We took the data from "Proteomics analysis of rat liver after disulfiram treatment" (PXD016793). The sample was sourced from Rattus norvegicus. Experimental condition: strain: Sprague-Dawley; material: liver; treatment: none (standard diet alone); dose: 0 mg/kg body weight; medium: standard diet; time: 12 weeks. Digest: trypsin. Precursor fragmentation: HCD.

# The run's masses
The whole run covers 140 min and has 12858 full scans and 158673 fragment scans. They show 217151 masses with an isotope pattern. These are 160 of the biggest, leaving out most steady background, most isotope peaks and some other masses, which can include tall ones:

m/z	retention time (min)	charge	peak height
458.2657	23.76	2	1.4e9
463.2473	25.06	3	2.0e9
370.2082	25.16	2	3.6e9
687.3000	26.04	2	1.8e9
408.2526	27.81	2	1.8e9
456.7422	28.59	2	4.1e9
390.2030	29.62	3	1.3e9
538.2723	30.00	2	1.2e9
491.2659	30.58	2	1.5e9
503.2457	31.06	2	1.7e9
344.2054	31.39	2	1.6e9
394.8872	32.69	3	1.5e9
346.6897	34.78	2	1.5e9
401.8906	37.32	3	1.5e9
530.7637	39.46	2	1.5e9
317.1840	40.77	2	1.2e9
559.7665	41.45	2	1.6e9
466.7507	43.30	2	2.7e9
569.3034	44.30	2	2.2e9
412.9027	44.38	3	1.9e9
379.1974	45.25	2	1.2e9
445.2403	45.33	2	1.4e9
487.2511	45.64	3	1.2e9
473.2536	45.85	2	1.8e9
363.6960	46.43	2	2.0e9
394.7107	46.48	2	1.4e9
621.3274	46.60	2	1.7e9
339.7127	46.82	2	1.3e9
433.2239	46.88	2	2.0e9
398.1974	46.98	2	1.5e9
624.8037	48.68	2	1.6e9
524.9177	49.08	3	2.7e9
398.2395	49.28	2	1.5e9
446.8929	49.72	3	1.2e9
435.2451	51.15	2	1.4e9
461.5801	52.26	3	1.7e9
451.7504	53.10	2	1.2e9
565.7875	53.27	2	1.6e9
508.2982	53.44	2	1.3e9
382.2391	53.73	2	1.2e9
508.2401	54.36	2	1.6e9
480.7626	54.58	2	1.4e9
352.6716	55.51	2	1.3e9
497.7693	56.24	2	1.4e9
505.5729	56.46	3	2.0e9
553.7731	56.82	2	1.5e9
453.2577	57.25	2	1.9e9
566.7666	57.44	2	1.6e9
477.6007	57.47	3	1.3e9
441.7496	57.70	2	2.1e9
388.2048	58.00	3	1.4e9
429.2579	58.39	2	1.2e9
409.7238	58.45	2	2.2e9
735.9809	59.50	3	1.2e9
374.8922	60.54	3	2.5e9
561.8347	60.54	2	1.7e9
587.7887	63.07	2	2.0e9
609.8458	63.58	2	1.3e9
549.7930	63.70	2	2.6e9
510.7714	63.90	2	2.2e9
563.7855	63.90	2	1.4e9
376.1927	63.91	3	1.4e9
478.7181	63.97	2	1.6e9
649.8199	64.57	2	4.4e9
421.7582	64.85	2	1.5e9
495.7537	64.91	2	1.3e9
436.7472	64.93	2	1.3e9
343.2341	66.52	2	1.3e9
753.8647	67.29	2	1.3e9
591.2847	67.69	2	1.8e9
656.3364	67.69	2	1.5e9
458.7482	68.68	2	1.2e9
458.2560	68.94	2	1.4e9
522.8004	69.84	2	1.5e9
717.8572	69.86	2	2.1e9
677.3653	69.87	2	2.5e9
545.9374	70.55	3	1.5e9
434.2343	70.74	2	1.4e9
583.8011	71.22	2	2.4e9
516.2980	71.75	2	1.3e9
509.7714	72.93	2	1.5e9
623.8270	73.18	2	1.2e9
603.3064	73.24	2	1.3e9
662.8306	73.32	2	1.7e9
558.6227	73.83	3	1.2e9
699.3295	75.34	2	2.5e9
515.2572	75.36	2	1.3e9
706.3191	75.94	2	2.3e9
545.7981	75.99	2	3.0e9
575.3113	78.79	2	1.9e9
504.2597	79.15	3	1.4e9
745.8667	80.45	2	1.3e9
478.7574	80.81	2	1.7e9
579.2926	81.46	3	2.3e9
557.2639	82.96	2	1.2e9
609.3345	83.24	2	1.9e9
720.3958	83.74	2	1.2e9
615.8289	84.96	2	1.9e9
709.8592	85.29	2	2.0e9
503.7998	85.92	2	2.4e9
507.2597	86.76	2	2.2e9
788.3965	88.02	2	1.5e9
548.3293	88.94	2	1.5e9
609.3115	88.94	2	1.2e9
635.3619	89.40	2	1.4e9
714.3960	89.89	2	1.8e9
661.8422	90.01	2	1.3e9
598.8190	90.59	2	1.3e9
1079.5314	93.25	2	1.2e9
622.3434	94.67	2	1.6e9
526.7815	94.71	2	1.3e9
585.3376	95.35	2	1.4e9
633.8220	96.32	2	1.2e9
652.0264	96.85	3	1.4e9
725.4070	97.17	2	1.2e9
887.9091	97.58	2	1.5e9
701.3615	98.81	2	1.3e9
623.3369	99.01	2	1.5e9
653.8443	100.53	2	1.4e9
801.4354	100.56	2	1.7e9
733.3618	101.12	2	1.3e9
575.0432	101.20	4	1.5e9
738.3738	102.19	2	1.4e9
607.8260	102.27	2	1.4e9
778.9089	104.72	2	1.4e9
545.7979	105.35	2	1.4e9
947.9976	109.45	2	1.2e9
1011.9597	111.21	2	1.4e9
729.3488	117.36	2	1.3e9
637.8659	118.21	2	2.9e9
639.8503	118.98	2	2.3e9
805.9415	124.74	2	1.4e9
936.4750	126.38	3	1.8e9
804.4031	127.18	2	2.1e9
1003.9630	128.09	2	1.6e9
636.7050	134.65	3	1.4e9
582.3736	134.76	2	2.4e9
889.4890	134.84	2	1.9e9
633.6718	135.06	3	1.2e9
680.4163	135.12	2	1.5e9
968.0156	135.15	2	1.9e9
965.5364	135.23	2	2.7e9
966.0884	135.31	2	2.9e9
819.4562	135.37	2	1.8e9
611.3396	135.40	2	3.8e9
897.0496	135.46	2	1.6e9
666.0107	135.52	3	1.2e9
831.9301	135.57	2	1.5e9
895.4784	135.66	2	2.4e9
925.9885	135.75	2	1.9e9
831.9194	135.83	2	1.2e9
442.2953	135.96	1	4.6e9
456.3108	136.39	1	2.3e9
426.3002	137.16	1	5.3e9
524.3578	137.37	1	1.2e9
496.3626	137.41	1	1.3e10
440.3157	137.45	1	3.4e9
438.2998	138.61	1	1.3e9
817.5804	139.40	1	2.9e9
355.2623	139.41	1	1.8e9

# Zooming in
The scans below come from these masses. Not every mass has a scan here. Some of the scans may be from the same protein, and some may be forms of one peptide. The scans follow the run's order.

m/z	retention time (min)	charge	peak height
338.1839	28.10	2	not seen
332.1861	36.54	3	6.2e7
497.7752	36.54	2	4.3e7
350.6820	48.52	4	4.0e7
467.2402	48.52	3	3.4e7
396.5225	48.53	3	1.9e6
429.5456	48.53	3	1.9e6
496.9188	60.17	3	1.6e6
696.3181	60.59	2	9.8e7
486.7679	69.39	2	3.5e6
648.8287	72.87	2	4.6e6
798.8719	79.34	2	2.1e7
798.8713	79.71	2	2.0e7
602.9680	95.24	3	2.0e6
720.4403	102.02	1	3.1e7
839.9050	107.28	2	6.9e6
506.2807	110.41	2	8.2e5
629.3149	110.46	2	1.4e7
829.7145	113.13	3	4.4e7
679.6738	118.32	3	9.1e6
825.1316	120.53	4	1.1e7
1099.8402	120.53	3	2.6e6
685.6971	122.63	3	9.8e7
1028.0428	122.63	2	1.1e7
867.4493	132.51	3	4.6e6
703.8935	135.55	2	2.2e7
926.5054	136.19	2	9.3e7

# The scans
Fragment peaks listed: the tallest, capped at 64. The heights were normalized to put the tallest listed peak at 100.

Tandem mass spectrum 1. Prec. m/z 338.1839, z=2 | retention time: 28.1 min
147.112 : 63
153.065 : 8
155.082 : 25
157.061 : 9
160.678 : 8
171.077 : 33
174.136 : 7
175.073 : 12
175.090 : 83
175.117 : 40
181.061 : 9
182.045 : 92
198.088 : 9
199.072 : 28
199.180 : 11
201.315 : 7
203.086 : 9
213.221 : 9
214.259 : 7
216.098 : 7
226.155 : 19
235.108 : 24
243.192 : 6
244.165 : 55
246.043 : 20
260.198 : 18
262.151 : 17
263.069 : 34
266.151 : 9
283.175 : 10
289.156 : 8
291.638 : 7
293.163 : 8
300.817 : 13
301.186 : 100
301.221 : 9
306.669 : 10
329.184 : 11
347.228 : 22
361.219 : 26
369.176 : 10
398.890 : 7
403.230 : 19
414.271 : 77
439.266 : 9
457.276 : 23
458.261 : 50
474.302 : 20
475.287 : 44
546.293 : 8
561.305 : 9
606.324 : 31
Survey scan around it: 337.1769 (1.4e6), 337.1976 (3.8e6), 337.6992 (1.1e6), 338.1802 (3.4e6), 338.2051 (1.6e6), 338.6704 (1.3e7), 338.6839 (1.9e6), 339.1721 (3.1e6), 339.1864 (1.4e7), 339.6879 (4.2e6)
Proposed peptides: not identified

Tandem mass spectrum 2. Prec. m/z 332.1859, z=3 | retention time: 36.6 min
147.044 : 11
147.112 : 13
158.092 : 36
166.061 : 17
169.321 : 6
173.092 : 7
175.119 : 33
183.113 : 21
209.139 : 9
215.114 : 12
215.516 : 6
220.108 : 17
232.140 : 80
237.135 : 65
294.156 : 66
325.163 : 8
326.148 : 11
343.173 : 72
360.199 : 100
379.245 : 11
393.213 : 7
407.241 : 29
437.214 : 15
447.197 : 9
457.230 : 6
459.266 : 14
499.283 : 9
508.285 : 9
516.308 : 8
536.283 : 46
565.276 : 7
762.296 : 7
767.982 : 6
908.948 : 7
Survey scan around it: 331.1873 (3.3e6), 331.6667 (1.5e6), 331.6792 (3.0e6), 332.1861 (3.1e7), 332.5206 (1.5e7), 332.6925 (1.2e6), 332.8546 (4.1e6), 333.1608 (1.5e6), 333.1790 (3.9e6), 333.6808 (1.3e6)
Proposed peptides:
1. VHGLEVQGR, probability 0.99
Protein: RCG20363, isoform CRA_a (Mtarc1, A6JGP5)
Fragment assignments:
ion	m/z
y(3)	360.199
y(2)	232.140
y(3)-NH3	343.173
b(3)	294.156
b(2)	237.135
b(5)	536.283
y(1)-NH3	158.092
y(1)	175.119
b(4)	407.241
internal-HGLE	437.214
y(4)	459.266
y(2)-NH3	215.114
a(4)	379.245
a(2)	209.139
a(5)	508.285

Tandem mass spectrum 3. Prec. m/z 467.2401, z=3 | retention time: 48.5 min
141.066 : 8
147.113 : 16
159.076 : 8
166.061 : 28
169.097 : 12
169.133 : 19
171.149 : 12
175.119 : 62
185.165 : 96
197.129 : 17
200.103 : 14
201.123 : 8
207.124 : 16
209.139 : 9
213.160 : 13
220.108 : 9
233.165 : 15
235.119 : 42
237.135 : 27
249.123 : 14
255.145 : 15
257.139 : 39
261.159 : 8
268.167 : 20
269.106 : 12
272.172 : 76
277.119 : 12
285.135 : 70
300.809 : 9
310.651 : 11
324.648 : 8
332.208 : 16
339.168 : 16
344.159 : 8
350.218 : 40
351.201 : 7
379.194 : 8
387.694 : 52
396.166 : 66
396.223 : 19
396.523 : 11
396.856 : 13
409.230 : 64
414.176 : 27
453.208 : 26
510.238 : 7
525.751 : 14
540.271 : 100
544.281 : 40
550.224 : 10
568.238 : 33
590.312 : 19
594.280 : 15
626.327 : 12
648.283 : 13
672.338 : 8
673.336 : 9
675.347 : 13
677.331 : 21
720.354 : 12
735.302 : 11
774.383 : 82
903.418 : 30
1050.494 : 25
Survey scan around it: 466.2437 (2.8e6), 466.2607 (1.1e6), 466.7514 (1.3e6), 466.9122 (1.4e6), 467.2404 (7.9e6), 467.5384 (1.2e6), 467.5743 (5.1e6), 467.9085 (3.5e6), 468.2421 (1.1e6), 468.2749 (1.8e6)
Proposed peptides:
1. LVHFEPHMHPR, probability 0.99
Protein: RCG20363, isoform CRA_a (Mtarc1, A6JGP5)
Fragment assignments:
ion	m/z
y(4)	540.271
a(2)	185.165
y(6)	774.383
y(2)	272.172
internal-HF	285.135
internal-HFE-H2O	396.166
y(3)	409.230
y(1)	175.119
y(6)++	387.694
internal-PH	235.119
b(3)	350.218
internal-HF-CO	257.139
y(7)	903.418
internal-HFE	414.176
internal-VH	237.135
y(8)	1050.494
y(5)	677.331
internal-PH-CO	207.124
y(5)++	339.168
b(3)-H2O	332.208
y(9)++	594.280
y(2)-NH3	255.145
y(8)++	525.751
internal-FE-CO	249.123
b(2)	213.160
y(9)+++ iso1	396.856
internal-HM	269.106
internal-FE	277.119
b(5)	626.327
y(9)+++	396.523
internal-VH-CO	209.139

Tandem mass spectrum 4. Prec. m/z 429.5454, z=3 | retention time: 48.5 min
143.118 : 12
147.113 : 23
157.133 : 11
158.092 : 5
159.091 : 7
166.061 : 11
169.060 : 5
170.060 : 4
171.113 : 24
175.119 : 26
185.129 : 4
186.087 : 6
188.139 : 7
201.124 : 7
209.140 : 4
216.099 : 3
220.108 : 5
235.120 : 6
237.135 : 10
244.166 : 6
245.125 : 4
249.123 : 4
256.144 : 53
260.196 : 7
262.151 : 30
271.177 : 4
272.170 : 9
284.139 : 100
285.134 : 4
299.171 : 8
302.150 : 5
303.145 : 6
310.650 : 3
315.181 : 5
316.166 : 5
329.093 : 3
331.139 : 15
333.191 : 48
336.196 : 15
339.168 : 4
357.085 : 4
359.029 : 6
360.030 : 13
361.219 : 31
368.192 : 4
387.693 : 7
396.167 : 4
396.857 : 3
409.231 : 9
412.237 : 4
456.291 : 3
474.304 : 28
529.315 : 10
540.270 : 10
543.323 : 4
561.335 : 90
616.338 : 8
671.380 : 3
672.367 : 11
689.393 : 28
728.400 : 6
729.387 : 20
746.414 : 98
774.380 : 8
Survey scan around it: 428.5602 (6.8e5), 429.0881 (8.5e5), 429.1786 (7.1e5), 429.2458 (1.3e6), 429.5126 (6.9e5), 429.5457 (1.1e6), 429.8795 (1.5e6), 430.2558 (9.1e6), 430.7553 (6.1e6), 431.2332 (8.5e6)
Compared with scan 3, this peptide measures about 113.08 Da lighter. The two peak together, so the shorter may have broken off the longer in the ion source. Recurring here: that scan's y(1), y(2), y(3), y(4), y(5)++, y(6) and y(6)++. Shifted by that mass: that scan's b(3) to 237.135 (b(2) here).
Proposed peptides:
1. VHFEPHMHPR, probability 0.90
Protein: RCG20363, isoform CRA_a (Mtarc1, A6JGP5)
Fragment assignments:
ion	m/z
y(1)	175.119
y(4)	540.270
b(2)	237.135
y(2)	272.170
y(3)	409.231
y(6)	774.380
y(6)++	387.693
y(1)-NH3	158.092
a(2)	209.140
y(5)++	339.168

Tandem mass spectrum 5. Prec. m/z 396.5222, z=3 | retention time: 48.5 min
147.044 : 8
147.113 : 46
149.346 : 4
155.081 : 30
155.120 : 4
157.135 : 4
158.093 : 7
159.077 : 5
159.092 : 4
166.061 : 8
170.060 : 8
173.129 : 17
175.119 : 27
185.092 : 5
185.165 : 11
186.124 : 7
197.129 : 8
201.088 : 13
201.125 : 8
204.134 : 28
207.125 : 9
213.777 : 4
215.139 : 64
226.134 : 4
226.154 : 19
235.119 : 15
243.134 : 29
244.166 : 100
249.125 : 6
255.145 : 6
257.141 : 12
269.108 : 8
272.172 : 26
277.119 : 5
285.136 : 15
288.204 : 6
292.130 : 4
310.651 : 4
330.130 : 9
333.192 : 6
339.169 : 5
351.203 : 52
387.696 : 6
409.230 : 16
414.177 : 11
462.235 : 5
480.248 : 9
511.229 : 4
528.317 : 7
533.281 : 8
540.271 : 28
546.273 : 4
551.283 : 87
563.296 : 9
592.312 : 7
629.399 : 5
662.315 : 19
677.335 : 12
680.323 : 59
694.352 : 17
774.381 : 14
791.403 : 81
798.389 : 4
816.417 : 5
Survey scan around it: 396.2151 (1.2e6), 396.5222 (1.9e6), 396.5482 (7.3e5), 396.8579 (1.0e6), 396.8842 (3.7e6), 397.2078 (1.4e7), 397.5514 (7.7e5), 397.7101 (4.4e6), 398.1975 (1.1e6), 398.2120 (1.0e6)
Against scan 4, the neutral mass is about 99.07 Da lighter. The two peak together, so the shorter may have broken off the longer in the ion source. Shared peaks include scan 4's y(1), y(2), y(3), y(4), y(5)++, y(6) and y(6)++.
Proposed peptides:
1. HFEPHMHPR, probability 0.99
Protein: RCG20363, isoform CRA_a (Mtarc1, A6JGP5)
Fragment assignments:
ion	m/z
y(4)	540.271
y(1)	175.119
y(2)	272.172
y(3)	409.230
b(2)	285.136
y(6)	774.381
y(5)	677.335
a(2)	257.141
b(3)	414.177
y(1)-NH3	158.093
y(6)++	387.696
y(2)-NH3	255.145
y(5)++	339.169
b(4)	511.229

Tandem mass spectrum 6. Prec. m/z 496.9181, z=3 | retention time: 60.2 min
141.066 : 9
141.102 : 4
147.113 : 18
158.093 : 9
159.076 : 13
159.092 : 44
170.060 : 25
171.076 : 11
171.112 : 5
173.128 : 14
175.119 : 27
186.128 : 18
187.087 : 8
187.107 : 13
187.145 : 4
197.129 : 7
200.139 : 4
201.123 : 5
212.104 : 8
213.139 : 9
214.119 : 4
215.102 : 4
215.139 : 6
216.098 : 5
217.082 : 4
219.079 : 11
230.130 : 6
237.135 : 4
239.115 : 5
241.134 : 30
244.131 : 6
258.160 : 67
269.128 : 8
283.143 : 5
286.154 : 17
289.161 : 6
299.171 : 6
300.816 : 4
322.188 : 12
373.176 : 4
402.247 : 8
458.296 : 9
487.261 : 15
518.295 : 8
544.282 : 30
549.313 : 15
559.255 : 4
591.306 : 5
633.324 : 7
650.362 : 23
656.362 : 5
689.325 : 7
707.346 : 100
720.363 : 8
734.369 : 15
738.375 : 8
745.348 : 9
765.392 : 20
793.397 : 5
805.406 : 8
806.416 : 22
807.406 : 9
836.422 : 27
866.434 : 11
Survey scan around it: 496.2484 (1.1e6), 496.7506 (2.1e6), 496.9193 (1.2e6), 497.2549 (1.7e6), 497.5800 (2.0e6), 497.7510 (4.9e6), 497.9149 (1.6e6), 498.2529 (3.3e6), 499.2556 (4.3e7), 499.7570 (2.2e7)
Proposed peptides:
1. AKDM[Oxidation]PPLM[Oxidation]DPTLK, probability 0.60
Protein: glutathione transferase (Gstt3, A0A8I6GKZ0), if the peptide is right
Fragment assignments:
ion	m/z
y(1)	147.113
y(4)	458.296
y(6)	720.363
y(6)-CH4SO	656.362
b(5)	559.255
b(2)	200.139
Apparently also in the isolation window: GTADTFLNR/2 at m/z 497.75, with b(2) 159.076, y(1) 175.119, y(2) 289.161, y(3) 402.247, y(4) 549.313, y(5) 650.362, y(6) 765.392, y(7) 836.422

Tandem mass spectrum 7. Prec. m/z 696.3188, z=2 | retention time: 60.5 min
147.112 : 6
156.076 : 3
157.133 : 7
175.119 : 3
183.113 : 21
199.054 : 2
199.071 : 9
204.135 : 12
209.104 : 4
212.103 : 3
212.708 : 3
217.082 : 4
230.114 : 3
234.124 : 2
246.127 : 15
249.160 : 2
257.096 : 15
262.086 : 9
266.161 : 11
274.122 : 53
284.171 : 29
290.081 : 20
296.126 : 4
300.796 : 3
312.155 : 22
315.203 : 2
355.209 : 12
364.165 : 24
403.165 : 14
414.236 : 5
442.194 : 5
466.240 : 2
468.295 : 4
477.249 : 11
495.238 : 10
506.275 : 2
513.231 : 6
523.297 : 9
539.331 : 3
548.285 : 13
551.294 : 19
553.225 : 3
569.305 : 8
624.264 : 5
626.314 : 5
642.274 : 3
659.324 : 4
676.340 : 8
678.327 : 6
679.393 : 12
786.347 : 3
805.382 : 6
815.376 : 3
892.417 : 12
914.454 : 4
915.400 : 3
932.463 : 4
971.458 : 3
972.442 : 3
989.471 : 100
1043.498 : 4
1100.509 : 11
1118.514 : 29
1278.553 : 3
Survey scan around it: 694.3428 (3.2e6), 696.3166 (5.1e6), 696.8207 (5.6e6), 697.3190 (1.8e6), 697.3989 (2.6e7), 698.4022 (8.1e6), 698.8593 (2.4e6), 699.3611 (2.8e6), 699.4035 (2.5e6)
Proposed peptides:
1. LC[Carbamidomethyl]EPSEQALC[Carbamidomethyl]GK, probability 0.99
Protein: RCG20363, isoform CRA_a (Mtarc1, A6JGP5)
Fragment assignments:
ion	m/z
y(9)	989.471
b(2)	274.122
y(10)	1118.514
y(3)	364.165
internal-C[Carbamidomethyl]E	290.081
a(2)	246.127
b(3)	403.165
y(5)	548.285
y(8)	892.417
y(2)	204.135
y(4)	477.249
y(10)-H2O	1100.509
y(9)++	495.238
internal-SE-H2O	199.071
internal-C[Carbamidomethyl]E-CO	262.086
y(6)	676.340
y(1)	147.112
internal-PSEQA	513.231
y(7)	805.382
internal-PSEQ	442.194
internal-PSEQAL	626.314
y(6)-NH3	659.324
internal-SE	217.082
y(9)-NH3	972.442
y(9)-H2O	971.458
y(11)	1278.553

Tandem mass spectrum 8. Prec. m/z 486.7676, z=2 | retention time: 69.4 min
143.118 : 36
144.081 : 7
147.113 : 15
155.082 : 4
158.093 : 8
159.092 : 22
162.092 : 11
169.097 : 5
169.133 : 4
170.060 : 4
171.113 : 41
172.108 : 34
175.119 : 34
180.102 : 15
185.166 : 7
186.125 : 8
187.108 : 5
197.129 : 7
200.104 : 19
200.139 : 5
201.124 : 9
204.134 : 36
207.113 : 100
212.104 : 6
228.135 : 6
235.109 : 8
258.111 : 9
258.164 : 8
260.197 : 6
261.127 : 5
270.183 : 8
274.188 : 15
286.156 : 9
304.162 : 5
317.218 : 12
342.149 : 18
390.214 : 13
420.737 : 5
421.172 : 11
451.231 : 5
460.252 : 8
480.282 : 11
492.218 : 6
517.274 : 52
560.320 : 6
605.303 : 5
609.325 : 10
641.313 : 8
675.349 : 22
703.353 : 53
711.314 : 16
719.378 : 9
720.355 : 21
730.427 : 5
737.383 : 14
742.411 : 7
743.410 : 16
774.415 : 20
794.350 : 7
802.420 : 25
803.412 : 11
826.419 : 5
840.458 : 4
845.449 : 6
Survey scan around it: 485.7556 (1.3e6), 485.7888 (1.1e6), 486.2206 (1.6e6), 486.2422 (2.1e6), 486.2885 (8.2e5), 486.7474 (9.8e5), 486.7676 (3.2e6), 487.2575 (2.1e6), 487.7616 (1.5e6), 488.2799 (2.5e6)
Proposed peptides:
1. AVVWGGEVR, probability 0.99
Protein: Acyl-CoA thioesterase 4 (Acot4, D3ZIQ1)
Fragment assignments:
ion	m/z
y(6)	703.353
y(5)	517.274
b(2)	171.113
a(2)	143.118
y(1)	175.119
y(7)	802.420
Imm-W	159.092
y(2)	274.188
b(3)	270.183
y(4)	460.252
y(1)-NH3	158.093
Apparently also in the isolation window: SFQEYLGK/2 at m/z 486.24, with y(1) 147.113, y(2) 204.134, b(2) 235.109, y(3) 317.218, y(4) 480.282, y(5) 609.325, y(6) 737.383

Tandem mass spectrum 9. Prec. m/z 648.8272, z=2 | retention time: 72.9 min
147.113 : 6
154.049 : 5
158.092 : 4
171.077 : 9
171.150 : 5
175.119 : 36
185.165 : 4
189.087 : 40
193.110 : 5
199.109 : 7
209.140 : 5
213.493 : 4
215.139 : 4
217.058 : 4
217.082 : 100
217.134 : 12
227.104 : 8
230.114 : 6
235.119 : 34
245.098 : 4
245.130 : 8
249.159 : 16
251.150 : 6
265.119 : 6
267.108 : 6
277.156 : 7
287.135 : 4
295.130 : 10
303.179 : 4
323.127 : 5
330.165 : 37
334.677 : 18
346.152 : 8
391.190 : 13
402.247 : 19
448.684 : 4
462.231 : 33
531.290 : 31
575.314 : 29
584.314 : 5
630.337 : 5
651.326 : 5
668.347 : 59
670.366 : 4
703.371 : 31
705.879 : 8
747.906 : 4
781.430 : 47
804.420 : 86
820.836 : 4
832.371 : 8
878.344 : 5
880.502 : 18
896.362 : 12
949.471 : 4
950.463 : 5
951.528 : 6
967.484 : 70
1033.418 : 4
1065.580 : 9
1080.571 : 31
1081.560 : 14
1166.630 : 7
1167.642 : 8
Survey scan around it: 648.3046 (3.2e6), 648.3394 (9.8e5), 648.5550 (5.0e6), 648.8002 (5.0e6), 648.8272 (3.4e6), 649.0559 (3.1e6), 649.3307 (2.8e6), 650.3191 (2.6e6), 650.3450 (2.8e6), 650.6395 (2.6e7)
Proposed peptides:
1. SELYTQIASER, probability 0.99
Protein: Acyl-CoA thioesterase 4 (Acot4, D3ZIQ1)
Fragment assignments:
ion	m/z
b(2)	217.082
y(7)	804.420
y(8)	967.484
a(2)	189.087
b(3)	330.165
y(1)	175.119
y(4)	462.231
y(6)	703.371
y(9)	1080.571
y(5)	575.314
internal-LY-CO	249.159
y(3)	391.190
internal-LY	277.156
internal-YT	265.119
internal-TQ	230.114
y(8)-NH3	950.463
y(2)-NH3	287.135
y(1)-NH3	158.092
y(8)-H2O	949.471

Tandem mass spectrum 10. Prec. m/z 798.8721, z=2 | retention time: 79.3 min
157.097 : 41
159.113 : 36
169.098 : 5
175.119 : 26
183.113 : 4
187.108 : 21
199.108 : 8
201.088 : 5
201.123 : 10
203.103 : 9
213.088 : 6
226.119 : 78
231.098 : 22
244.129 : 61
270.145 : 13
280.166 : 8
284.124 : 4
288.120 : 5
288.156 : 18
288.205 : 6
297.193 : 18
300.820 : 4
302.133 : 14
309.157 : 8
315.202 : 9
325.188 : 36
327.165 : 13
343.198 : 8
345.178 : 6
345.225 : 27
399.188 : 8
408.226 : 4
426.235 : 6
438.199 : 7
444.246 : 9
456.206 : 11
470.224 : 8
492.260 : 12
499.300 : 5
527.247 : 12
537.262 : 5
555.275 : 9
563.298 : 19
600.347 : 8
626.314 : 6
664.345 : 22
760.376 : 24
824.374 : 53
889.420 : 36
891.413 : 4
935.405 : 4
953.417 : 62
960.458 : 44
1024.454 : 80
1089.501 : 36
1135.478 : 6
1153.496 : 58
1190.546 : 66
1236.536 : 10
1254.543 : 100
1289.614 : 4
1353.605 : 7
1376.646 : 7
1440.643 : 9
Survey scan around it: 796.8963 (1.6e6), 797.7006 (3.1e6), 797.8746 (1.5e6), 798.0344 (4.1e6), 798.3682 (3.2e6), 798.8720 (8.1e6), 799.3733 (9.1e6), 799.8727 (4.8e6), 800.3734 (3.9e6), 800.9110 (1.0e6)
Proposed peptides:
1. GVSVTEAEC[Carbamidomethyl]TAM[Oxidation]GLR, probability 0.99
Protein: RCG20363, isoform CRA_a (Mtarc1, A6JGP5)
Fragment assignments:
ion	m/z
y(11)	1254.543
y(9)	1024.454
b(3)-H2O	226.119
y(11)-CH4SO	1190.546
y(8)	953.417
b(3)	244.129
y(10)	1153.496
y(7)	824.374
y(9)-CH4SO	960.458
b(2)	157.097
internal-VS-CO	159.113
y(10)-CH4SO	1089.501
y(8)-CH4SO	889.420
b(4)-H2O	325.188
y(3)	345.225
y(1)	175.119
y(7)-CH4SO	760.376
y(6)	664.345
internal-TE	231.098
internal-VS	187.108
y(5)	563.298
internal-SVT	288.156
internal-TEA	302.133
internal-SVT-H2O	270.145
y(4)	492.260
internal-VT	201.123
y(11)-H2O	1236.536
a(4)	315.202
b(6)-H2O	555.275
y(13)	1440.643
b(5)	444.246
internal-TE-CO	203.103
y(6)-CH4SO	600.347
b(4)	343.198
y(12)	1353.605
y(13)-CH4SO	1376.646
b(7)-H2O	626.314
y(2)	288.205
b(5)-H2O	426.235
y(10)-H2O	1135.478
internal-TE-H2O	213.088
y(5)-CH4SO	499.300
internal-VS-H2O	169.098
internal-EA	201.088
internal-VT-H2O	183.113
y(8)-H2O	935.405
internal-TEA-H2O	284.124
y(12)-CH4SO	1289.614

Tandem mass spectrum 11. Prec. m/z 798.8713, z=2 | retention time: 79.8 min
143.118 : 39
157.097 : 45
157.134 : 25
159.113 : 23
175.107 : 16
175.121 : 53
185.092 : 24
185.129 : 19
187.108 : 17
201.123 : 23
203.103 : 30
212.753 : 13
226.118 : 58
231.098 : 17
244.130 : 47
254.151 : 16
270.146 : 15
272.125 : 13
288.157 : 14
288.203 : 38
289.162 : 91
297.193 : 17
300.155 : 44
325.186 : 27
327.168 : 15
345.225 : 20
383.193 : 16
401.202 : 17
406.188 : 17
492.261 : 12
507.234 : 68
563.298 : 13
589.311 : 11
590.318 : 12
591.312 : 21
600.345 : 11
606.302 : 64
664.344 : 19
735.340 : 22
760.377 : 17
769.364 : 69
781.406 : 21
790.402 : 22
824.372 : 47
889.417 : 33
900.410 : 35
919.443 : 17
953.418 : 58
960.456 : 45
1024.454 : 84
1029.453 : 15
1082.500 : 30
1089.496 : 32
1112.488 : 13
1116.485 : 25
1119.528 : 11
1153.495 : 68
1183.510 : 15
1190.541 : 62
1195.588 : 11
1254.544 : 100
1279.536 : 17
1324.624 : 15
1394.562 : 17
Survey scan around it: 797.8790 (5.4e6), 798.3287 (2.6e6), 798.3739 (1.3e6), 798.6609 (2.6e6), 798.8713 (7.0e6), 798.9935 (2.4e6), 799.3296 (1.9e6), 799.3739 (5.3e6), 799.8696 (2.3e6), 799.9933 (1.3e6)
The same precursor as scan 10. Shared peaks include scan 10's y(4), y(5), y(6), y(7), y(8), y(9), y(10) and y(11).
Proposed peptides:
1. GVSVTEAEC[Carbamidomethyl]TAM[Oxidation]GLR, probability 0.99
Protein: RCG20363, isoform CRA_a (Mtarc1, A6JGP5)
Fragment assignments:
ion	m/z
y(11)	1254.544
y(9)	1024.454
y(10)	1153.495
y(11)-CH4SO	1190.541
b(3)-H2O	226.118
y(8)	953.418
y(1)	175.121
b(3)	244.130
y(7)	824.372
b(2)	157.097
y(9)-CH4SO	960.456
y(2)	288.203
y(8)-CH4SO	889.417
y(10)-CH4SO	1089.496
b(4)-H2O	325.186
y(3)	345.225
y(6)	664.344
internal-VTEA	401.202
y(7)-CH4SO	760.377
internal-SVT-H2O	270.146
internal-SVT	288.157
y(5)	563.298
y(4)	492.261
y(6)-CH4SO	600.345
Apparently also in the isolation window: TTSC[Carbamidomethyl]C[Carbamidomethyl]FGGKDYSEMYVTC[Carbamidomethyl]AR/3 at m/z 798.33, with b(2) 203.103, y(3) 406.188, y(4) 507.234, y(5) 606.302, y(6) 769.364, y(7) 900.410, y(8) 1029.453, y(9) 1116.485

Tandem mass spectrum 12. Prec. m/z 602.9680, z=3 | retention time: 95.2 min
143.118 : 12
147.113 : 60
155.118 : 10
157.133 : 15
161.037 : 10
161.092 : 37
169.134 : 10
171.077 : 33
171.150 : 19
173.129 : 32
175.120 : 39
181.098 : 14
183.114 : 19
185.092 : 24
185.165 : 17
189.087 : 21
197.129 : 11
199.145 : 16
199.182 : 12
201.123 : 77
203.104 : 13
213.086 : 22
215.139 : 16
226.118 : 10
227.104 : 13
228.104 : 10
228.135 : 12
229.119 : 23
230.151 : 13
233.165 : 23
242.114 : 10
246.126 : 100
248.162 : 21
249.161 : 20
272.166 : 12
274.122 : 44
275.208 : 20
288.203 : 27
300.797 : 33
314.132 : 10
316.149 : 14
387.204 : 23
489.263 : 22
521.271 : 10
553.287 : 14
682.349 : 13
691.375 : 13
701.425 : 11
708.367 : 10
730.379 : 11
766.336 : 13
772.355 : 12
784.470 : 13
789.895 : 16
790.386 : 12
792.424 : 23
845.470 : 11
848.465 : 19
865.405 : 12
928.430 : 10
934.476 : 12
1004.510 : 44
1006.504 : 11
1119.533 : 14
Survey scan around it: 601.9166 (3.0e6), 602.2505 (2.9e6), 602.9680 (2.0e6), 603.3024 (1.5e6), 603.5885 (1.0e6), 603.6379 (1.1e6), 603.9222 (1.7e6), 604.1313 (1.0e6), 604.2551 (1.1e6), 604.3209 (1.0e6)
Proposed peptides:
1. C[Carbamidomethyl]LLTTVDPDTGIMDKK, probability 0.90
Protein: RCG20363, isoform CRA_a (Mtarc1, A6JGP5)
Fragment assignments:
ion	m/z
a(2)	246.126
y(1)	147.113
b(2)	274.122
y(9)	1004.510
b(3)	387.204
y(7)	792.424
y(2)	275.208
y(10)	1119.533
internal-TVD	316.149
y(6)	691.375
internal-PDT	314.132
y(4)	521.271

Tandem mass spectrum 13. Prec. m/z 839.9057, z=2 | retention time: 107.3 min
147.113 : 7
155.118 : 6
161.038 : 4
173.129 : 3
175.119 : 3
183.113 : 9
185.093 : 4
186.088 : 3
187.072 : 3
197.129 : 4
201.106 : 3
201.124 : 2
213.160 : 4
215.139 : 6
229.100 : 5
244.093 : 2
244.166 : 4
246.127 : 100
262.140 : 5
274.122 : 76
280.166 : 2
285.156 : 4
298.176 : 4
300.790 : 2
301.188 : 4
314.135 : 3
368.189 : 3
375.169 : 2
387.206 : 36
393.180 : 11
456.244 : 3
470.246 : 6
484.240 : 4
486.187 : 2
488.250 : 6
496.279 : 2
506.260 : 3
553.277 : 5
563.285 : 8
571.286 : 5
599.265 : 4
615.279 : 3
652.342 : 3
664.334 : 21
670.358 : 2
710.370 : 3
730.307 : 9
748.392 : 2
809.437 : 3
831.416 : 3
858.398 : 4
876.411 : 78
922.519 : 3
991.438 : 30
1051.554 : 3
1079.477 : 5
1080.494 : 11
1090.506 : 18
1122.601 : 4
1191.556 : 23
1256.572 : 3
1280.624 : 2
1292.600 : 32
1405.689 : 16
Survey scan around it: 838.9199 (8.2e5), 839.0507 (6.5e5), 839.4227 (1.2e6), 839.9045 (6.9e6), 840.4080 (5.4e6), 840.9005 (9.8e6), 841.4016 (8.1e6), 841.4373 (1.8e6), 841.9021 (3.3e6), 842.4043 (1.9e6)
Relative to scan 12, the neutral mass is about 128.09 Da lighter. Shared peaks include scan 12's b(2), b(3) and y(1). Moved by the same mass: that scan's y(4) to 393.180 (y(3) here), y(6) to 563.285 (y(5) here), y(7) to 664.334 (y(6) here), y(9) to 876.411 (y(8) here), y(10) to 991.438 (y(9) here).
Proposed peptides:
1. C[Carbamidomethyl]LLTTVDPDTGIMDK, probability 0.99
Protein: RCG20363, isoform CRA_a (Mtarc1, A6JGP5)
Fragment assignments:
ion	m/z
a(2)	246.127
y(8)	876.411
b(2)	274.122
b(3)	387.206
y(12)	1292.600
y(9)	991.438
y(11)	1191.556
y(6)	664.334
y(10)	1090.506
y(13)	1405.689
y(3)	393.180
internal-TV-H2O	183.113
y(5)	563.285
y(1)	147.113
b(4)	488.250
b(4)-H2O	470.246
internal-LT	215.139
b(5)-H2O	571.286
y(2)	262.140
internal-PDTGI	484.240
y(8)-H2O	858.398
internal-LT-H2O	197.129
internal-TV-CO	173.129
internal-PDTGIM	615.279
internal-PDT	314.135
y(4)	506.260
b(6)-H2O	670.358
internal-TV	201.124
y(3)-H2O	375.169
Apparently also in the isolation window: GEDQEAELVVDYVSK/2 at m/z 840.90, with b(2) 187.072, y(4) 496.279, y(6) 710.370, y(7) 809.437, y(8) 922.519, y(10) 1122.601

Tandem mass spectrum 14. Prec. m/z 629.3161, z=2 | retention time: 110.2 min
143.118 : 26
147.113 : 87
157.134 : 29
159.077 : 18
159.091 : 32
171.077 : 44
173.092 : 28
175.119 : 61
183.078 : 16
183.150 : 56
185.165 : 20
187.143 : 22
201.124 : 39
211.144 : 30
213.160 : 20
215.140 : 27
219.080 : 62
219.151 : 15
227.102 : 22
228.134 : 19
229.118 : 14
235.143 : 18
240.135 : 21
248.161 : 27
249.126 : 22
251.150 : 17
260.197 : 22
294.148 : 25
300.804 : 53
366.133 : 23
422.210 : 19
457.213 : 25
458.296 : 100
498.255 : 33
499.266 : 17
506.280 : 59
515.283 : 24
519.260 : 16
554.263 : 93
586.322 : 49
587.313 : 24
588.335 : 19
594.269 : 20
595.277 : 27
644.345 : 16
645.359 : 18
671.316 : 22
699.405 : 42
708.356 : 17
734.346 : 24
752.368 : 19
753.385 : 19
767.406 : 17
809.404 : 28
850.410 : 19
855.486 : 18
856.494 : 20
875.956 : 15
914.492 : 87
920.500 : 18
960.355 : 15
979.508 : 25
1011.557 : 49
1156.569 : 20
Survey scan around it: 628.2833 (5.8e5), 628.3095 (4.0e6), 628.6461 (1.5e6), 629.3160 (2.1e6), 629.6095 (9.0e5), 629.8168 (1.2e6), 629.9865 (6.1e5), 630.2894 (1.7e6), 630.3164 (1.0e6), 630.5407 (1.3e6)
Proposed peptides:
1. DMPPLMDPTLK, probability 0.95
Protein: glutathione transferase (Gstt3, A0A8I6GKZ0)
Fragment assignments:
ion	m/z
y(4)	458.296
b(5)	554.263
y(8)	914.492
y(1)	147.113
a(2)	219.080
y(9)++	506.280
y(9)	1011.557
internal-PLMD	457.213
y(2)	260.197

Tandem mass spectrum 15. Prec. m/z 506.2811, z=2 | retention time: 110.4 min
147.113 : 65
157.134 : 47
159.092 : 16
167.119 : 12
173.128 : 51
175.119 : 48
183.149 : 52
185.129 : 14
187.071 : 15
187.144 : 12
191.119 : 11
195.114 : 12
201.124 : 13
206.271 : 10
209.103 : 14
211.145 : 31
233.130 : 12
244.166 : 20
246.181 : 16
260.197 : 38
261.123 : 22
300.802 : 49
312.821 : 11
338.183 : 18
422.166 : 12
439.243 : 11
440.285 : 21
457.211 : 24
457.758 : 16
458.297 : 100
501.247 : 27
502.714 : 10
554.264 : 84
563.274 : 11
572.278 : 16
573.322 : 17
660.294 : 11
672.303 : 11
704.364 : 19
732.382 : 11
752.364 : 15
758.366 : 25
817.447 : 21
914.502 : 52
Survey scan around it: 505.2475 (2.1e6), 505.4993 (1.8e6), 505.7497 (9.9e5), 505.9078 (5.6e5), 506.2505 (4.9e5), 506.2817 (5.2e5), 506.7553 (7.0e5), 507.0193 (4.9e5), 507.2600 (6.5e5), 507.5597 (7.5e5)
Relative to scan 14, the neutral mass is about 246.07 Da lighter. Shared peaks include that scan's y(1), y(2), y(4) and y(8).
Proposed peptides:
1. PPLMDPTLK, probability 0.99
Protein: glutathione transferase (Gstt3, A0A8I6GKZ0)
Fragment assignments:
ion	m/z
y(4)	458.297
b(5)	554.264
y(1)	147.113
y(8)	914.502
internal-PL-CO	183.149
y(2)	260.197
internal-PL	211.145
internal-PLMD	457.211
y(4)-H2O	440.285
y(7)	817.447
y(6)	704.364
y(5)	573.322
y(8)++	457.758
b(7)	752.364
b(2)	195.114
a(2)	167.119
b(4)	439.243

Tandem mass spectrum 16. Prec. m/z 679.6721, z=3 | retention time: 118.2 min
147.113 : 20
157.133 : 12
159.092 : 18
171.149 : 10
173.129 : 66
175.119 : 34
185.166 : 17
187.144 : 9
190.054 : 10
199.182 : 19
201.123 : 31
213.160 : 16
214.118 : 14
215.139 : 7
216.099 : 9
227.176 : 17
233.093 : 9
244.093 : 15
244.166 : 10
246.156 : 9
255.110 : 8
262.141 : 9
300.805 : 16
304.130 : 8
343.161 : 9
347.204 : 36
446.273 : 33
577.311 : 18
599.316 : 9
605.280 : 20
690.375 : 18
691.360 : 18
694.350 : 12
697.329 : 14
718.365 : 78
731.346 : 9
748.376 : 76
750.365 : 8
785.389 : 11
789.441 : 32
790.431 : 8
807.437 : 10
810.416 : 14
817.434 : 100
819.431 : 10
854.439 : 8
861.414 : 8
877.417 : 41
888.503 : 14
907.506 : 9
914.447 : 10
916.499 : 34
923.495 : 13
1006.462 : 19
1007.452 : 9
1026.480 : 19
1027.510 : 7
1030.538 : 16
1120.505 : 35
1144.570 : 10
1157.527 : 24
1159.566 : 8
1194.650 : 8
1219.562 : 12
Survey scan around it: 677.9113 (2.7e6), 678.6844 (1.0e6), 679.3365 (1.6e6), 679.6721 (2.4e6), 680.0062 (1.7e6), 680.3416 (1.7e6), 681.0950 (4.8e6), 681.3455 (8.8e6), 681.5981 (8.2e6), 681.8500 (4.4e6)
Proposed peptides:
1. DRFWLVVNEEGNMVTAR picked at isotope +1, probability 0.99
Protein: RCG20363, isoform CRA_a (Mtarc1, A6JGP5)
Fragment assignments:
ion	m/z
b(6)	817.434
b(5)	718.365
y(7)	748.376
internal-VT-CO	173.129
y(8)	877.417
y(3)	347.204
y(10)	1120.505
b(7)	916.499
y(1)	175.119
y(4)	446.273
a(6)	789.441
internal-VT	201.123
b(4)	605.280
y(9)	1006.462
y(5)	577.311
y(6)	691.360
a(5)	690.375
Imm-W	159.092
internal-LV-CO	185.166
b(8)	1030.538
internal-LV	213.160
internal-NE	244.093
a(7)	888.503
internal-VN	214.118
y(11)	1219.562
internal-VNE	343.161
y(2)	246.156
y(7)-NH3	731.346
internal-NE-CO	216.099
b(9)	1159.566
b(2)-NH3	255.110

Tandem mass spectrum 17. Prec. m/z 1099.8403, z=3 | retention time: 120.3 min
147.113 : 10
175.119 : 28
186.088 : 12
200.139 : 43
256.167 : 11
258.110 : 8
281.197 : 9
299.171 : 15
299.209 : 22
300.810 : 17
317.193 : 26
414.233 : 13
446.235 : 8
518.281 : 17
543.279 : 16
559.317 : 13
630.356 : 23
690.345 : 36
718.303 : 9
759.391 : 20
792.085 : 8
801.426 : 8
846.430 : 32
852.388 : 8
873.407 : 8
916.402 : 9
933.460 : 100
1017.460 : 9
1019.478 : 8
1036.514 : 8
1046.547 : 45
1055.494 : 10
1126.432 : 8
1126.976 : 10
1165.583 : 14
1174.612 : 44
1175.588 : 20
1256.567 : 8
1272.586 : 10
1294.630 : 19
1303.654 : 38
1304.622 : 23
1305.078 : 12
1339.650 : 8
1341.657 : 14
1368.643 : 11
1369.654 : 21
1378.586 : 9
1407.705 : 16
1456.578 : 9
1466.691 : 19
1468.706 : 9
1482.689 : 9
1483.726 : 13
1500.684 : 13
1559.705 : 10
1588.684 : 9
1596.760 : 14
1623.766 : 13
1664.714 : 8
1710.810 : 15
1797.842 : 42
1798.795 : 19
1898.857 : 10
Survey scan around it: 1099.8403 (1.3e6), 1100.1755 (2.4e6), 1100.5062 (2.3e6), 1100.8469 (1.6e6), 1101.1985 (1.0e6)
Proposed peptides:
1. AKVDEFPLC[Carbamidomethyl]GHM[Oxidation]VSDEYEQLSSEALEAAR, probability 0.99
Protein: Large ribosomal subunit protein uL16 (Rpl10, Q6PDV7)
Fragment assignments:
ion	m/z
y(9)	933.460
y(10)	1046.547
y(11)	1174.612
b(2)	200.139
y(16)	1797.842
y(12)	1303.654
b(6)	690.345
y(8)	846.430
y(1)	175.119
y(3)	317.193
y(6)	630.356
b(3)	299.209
y(7)	759.391
y(13)	1466.691
b(5)	543.279
y(15)	1710.810
b(13)	1500.684
y(5)	559.317
b(4)	414.233
b(16)++	916.402
b(13)-H2O	1482.689
b(3)-H2O	281.197
y(4)	446.235
internal-EQ	258.110

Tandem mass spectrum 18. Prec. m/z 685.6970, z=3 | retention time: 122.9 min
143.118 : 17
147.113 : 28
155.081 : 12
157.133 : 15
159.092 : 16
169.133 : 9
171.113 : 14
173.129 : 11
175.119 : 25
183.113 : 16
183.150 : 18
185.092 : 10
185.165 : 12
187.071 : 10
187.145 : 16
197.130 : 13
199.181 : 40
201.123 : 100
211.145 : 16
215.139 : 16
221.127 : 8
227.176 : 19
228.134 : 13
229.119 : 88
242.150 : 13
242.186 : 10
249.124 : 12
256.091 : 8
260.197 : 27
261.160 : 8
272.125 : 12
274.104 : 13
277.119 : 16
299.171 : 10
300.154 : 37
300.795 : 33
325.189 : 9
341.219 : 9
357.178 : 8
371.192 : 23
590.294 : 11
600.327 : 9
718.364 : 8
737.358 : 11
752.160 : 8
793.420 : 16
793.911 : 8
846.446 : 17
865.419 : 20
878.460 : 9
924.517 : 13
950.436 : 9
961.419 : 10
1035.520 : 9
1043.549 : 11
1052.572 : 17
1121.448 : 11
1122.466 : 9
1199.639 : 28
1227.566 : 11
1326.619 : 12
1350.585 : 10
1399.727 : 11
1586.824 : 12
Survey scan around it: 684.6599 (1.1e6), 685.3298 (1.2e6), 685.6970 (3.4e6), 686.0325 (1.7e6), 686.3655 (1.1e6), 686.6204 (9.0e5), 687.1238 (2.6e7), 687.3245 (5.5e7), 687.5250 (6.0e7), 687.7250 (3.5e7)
Proposed peptides:
1. VEAAVGESLFQEAHEVVLK, probability 0.99
Protein: glutathione transferase (Gstt3, A0A8I6GKZ0)
Fragment assignments:
ion	m/z
a(2)	201.123
b(2)	229.119
b(3)	300.154
y(1)	147.113
y(10)	1199.639
y(2)	260.197
b(4)	371.192
y(9)	1052.572
y(14)++	793.420
internal-AAV	242.150
y(8)	924.517
internal-GES	274.104
internal-AVG	228.134
internal-EAA	272.125
y(2)-H2O	242.186
internal-AAVG	299.171
y(10)++	600.327
y(16)++	878.460
internal-AVGE	357.178
internal-GES-H2O	256.091

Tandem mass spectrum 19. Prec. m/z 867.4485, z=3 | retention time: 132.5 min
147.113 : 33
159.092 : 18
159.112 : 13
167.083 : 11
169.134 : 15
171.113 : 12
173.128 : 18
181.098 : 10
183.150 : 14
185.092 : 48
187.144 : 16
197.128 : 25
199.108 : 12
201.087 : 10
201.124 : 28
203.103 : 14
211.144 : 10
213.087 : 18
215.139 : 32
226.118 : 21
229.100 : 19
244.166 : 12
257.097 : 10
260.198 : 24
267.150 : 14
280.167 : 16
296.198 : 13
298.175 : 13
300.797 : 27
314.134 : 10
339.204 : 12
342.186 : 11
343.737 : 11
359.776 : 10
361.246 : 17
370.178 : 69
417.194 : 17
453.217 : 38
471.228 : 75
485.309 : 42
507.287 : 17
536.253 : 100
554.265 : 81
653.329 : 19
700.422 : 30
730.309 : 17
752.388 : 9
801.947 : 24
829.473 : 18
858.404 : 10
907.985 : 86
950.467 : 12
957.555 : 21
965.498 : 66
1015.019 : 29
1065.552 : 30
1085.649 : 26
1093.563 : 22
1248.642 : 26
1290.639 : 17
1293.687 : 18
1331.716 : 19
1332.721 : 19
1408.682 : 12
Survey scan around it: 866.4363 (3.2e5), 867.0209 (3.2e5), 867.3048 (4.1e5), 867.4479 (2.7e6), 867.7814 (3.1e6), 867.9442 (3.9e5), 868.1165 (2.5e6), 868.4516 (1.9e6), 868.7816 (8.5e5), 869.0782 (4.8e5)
Proposed peptides:
1. C[Pyro-carbamidomethyl]LLTTVDPDTGIMDKKEPLETLK, probability 0.75
Protein: RCG20363, isoform CRA_a (Mtarc1, A6JGP5), if the peptide is right
Fragment assignments:
ion	m/z
y(16)++	907.985
b(5)-H2O	554.265
b(4)	471.228
b(3)	370.178
y(17)++	965.498
internal-DP-CO	185.092
b(4)-H2O	453.217
y(1)	147.113
internal-LT	215.139
y(6)	700.422
y(19)++	1065.552
y(18)++	1015.019
internal-TV	201.124
y(9)	1085.649
internal-LT-H2O	197.128
y(14)++	801.947
y(2)	260.198
y(8)	957.555
b(6)-H2O	653.329
y(11) iso1	1332.721
y(11)	1331.716
a(2)	229.100
internal-TV-CO	173.128
y(7)	829.473
internal-DP	213.087
y(3)	361.246
internal-LT-CO	187.144
internal-PL-CO	183.150
internal-TT	203.103
internal-GI	171.113
a(3)	342.186
internal-PDT	314.134
b(2)	257.097
internal-PL	211.144

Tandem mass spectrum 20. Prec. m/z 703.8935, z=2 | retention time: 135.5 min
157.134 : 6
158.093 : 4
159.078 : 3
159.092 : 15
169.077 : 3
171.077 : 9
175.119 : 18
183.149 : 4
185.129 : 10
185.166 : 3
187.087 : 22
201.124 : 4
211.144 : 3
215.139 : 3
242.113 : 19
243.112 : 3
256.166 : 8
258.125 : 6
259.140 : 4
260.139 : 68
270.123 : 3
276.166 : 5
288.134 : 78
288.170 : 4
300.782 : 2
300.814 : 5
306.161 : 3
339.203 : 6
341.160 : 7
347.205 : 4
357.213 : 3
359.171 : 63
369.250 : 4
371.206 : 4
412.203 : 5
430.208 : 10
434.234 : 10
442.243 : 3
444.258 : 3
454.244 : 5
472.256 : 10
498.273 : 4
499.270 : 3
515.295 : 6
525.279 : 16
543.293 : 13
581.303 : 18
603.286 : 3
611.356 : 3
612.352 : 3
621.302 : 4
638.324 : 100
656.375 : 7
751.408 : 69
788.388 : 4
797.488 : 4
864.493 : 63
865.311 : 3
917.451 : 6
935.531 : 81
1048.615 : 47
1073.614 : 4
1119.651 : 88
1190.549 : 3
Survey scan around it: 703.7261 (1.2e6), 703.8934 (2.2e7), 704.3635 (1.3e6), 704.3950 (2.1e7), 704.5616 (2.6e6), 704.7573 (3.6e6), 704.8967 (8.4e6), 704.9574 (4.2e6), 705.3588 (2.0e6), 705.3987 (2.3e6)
Proposed peptides:
1. TWALALLGFSATR, probability 0.99
Protein: RCG20363, isoform CRA_a (Mtarc1, A6JGP5)
Fragment assignments:
ion	m/z
y(6)	638.324
y(11)	1119.651
y(9)	935.531
b(2)	288.134
y(7)	751.408
a(2)	260.139
b(3)	359.171
y(8)	864.493
y(10)	1048.615
y(5)	581.303
y(1)	175.119
b(5)-H2O	525.279
Imm-W	159.092
b(5)	543.293
y(4)	434.234
b(4)	472.256
internal-AL	185.129
internal-ALA	256.166
b(6)	656.375
b(3)-H2O	341.160
internal-AL-CO	157.134
a(5)	515.295
internal-WA	258.125
b(4)-H2O	454.244
y(2)	276.166
y(6)-NH3	621.302
y(2)-NH3	259.140
internal-ALAL	369.250
y(1)-NH3	158.093
internal-WAL	371.206
y(3)	347.205
b(2)-H2O	270.123
a(4)	444.258
internal-WALA	442.243
internal-SA	159.078

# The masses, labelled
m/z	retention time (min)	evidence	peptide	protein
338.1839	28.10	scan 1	not assigned	-
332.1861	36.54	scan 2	VHGLEVQGR	Mtarc1
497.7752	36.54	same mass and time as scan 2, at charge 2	VHGLEVQGR	Mtarc1
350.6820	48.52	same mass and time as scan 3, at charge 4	LVHFEPHMHPR	Mtarc1
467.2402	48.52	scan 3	LVHFEPHMHPR	Mtarc1
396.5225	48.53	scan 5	HFEPHMHPR	Mtarc1
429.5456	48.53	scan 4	VHFEPHMHPR	Mtarc1
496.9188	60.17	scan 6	AKDM[Oxidation]PPLM[Oxidation]DPTLK (uncertain)	Gstt3, if the peptide is right
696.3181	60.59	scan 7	LC[Carbamidomethyl]EPSEQALC[Carbamidomethyl]GK	Mtarc1
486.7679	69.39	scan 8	AVVWGGEVR	Acot4
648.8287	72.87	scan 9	SELYTQIASER	Acot4
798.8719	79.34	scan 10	GVSVTEAEC[Carbamidomethyl]TAM[Oxidation]GLR	Mtarc1
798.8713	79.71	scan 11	GVSVTEAEC[Carbamidomethyl]TAM[Oxidation]GLR	Mtarc1
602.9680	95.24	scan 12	C[Carbamidomethyl]LLTTVDPDTGIMDKK	Mtarc1
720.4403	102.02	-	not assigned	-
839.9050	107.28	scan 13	C[Carbamidomethyl]LLTTVDPDTGIMDK	Mtarc1
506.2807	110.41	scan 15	PPLMDPTLK	Gstt3
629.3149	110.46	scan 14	DMPPLMDPTLK	Gstt3
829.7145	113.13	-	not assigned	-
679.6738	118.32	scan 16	DRFWLVVNEEGNMVTAR picked at isotope +1	Mtarc1
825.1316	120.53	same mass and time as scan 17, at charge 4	AKVDEFPLC[Carbamidomethyl]GHM[Oxidation]VSDEYEQLSSEALEAAR	Rpl10
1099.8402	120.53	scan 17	AKVDEFPLC[Carbamidomethyl]GHM[Oxidation]VSDEYEQLSSEALEAAR	Rpl10
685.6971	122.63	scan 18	VEAAVGESLFQEAHEVVLK	Gstt3
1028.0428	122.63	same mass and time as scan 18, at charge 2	VEAAVGESLFQEAHEVVLK	Gstt3
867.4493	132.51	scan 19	C[Pyro-carbamidomethyl]LLTTVDPDTGIMDKKEPLETLK (uncertain)	Mtarc1, if the peptide is right
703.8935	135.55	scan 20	TWALALLGFSATR	Mtarc1
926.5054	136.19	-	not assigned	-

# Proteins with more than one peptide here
- Scans 2, 3, 4, 5, 7, 10, 11, 12, 13, 16 and 20: 10 peptides of RCG20363, isoform CRA_a (Mtarc1, A6JGP5). These scans cover residues 5-17, 74-88, 94-110, 154-162, 183-193, 276-291 and 302-313 of its 339 residues. Scan 19 may belong here too.
- Scans 8 and 9: 2 peptides of Acyl-CoA thioesterase 4 (Acot4, D3ZIQ1). These scans cover residues 401-411 and 451-459 of its 491 residues.
- Scans 14, 15 and 18: 3 peptides of glutathione transferase (Gstt3, A0A8I6GKZ0). These scans cover residues 255-273 and 276-286 of its 298 residues. Scan 6 may belong here too.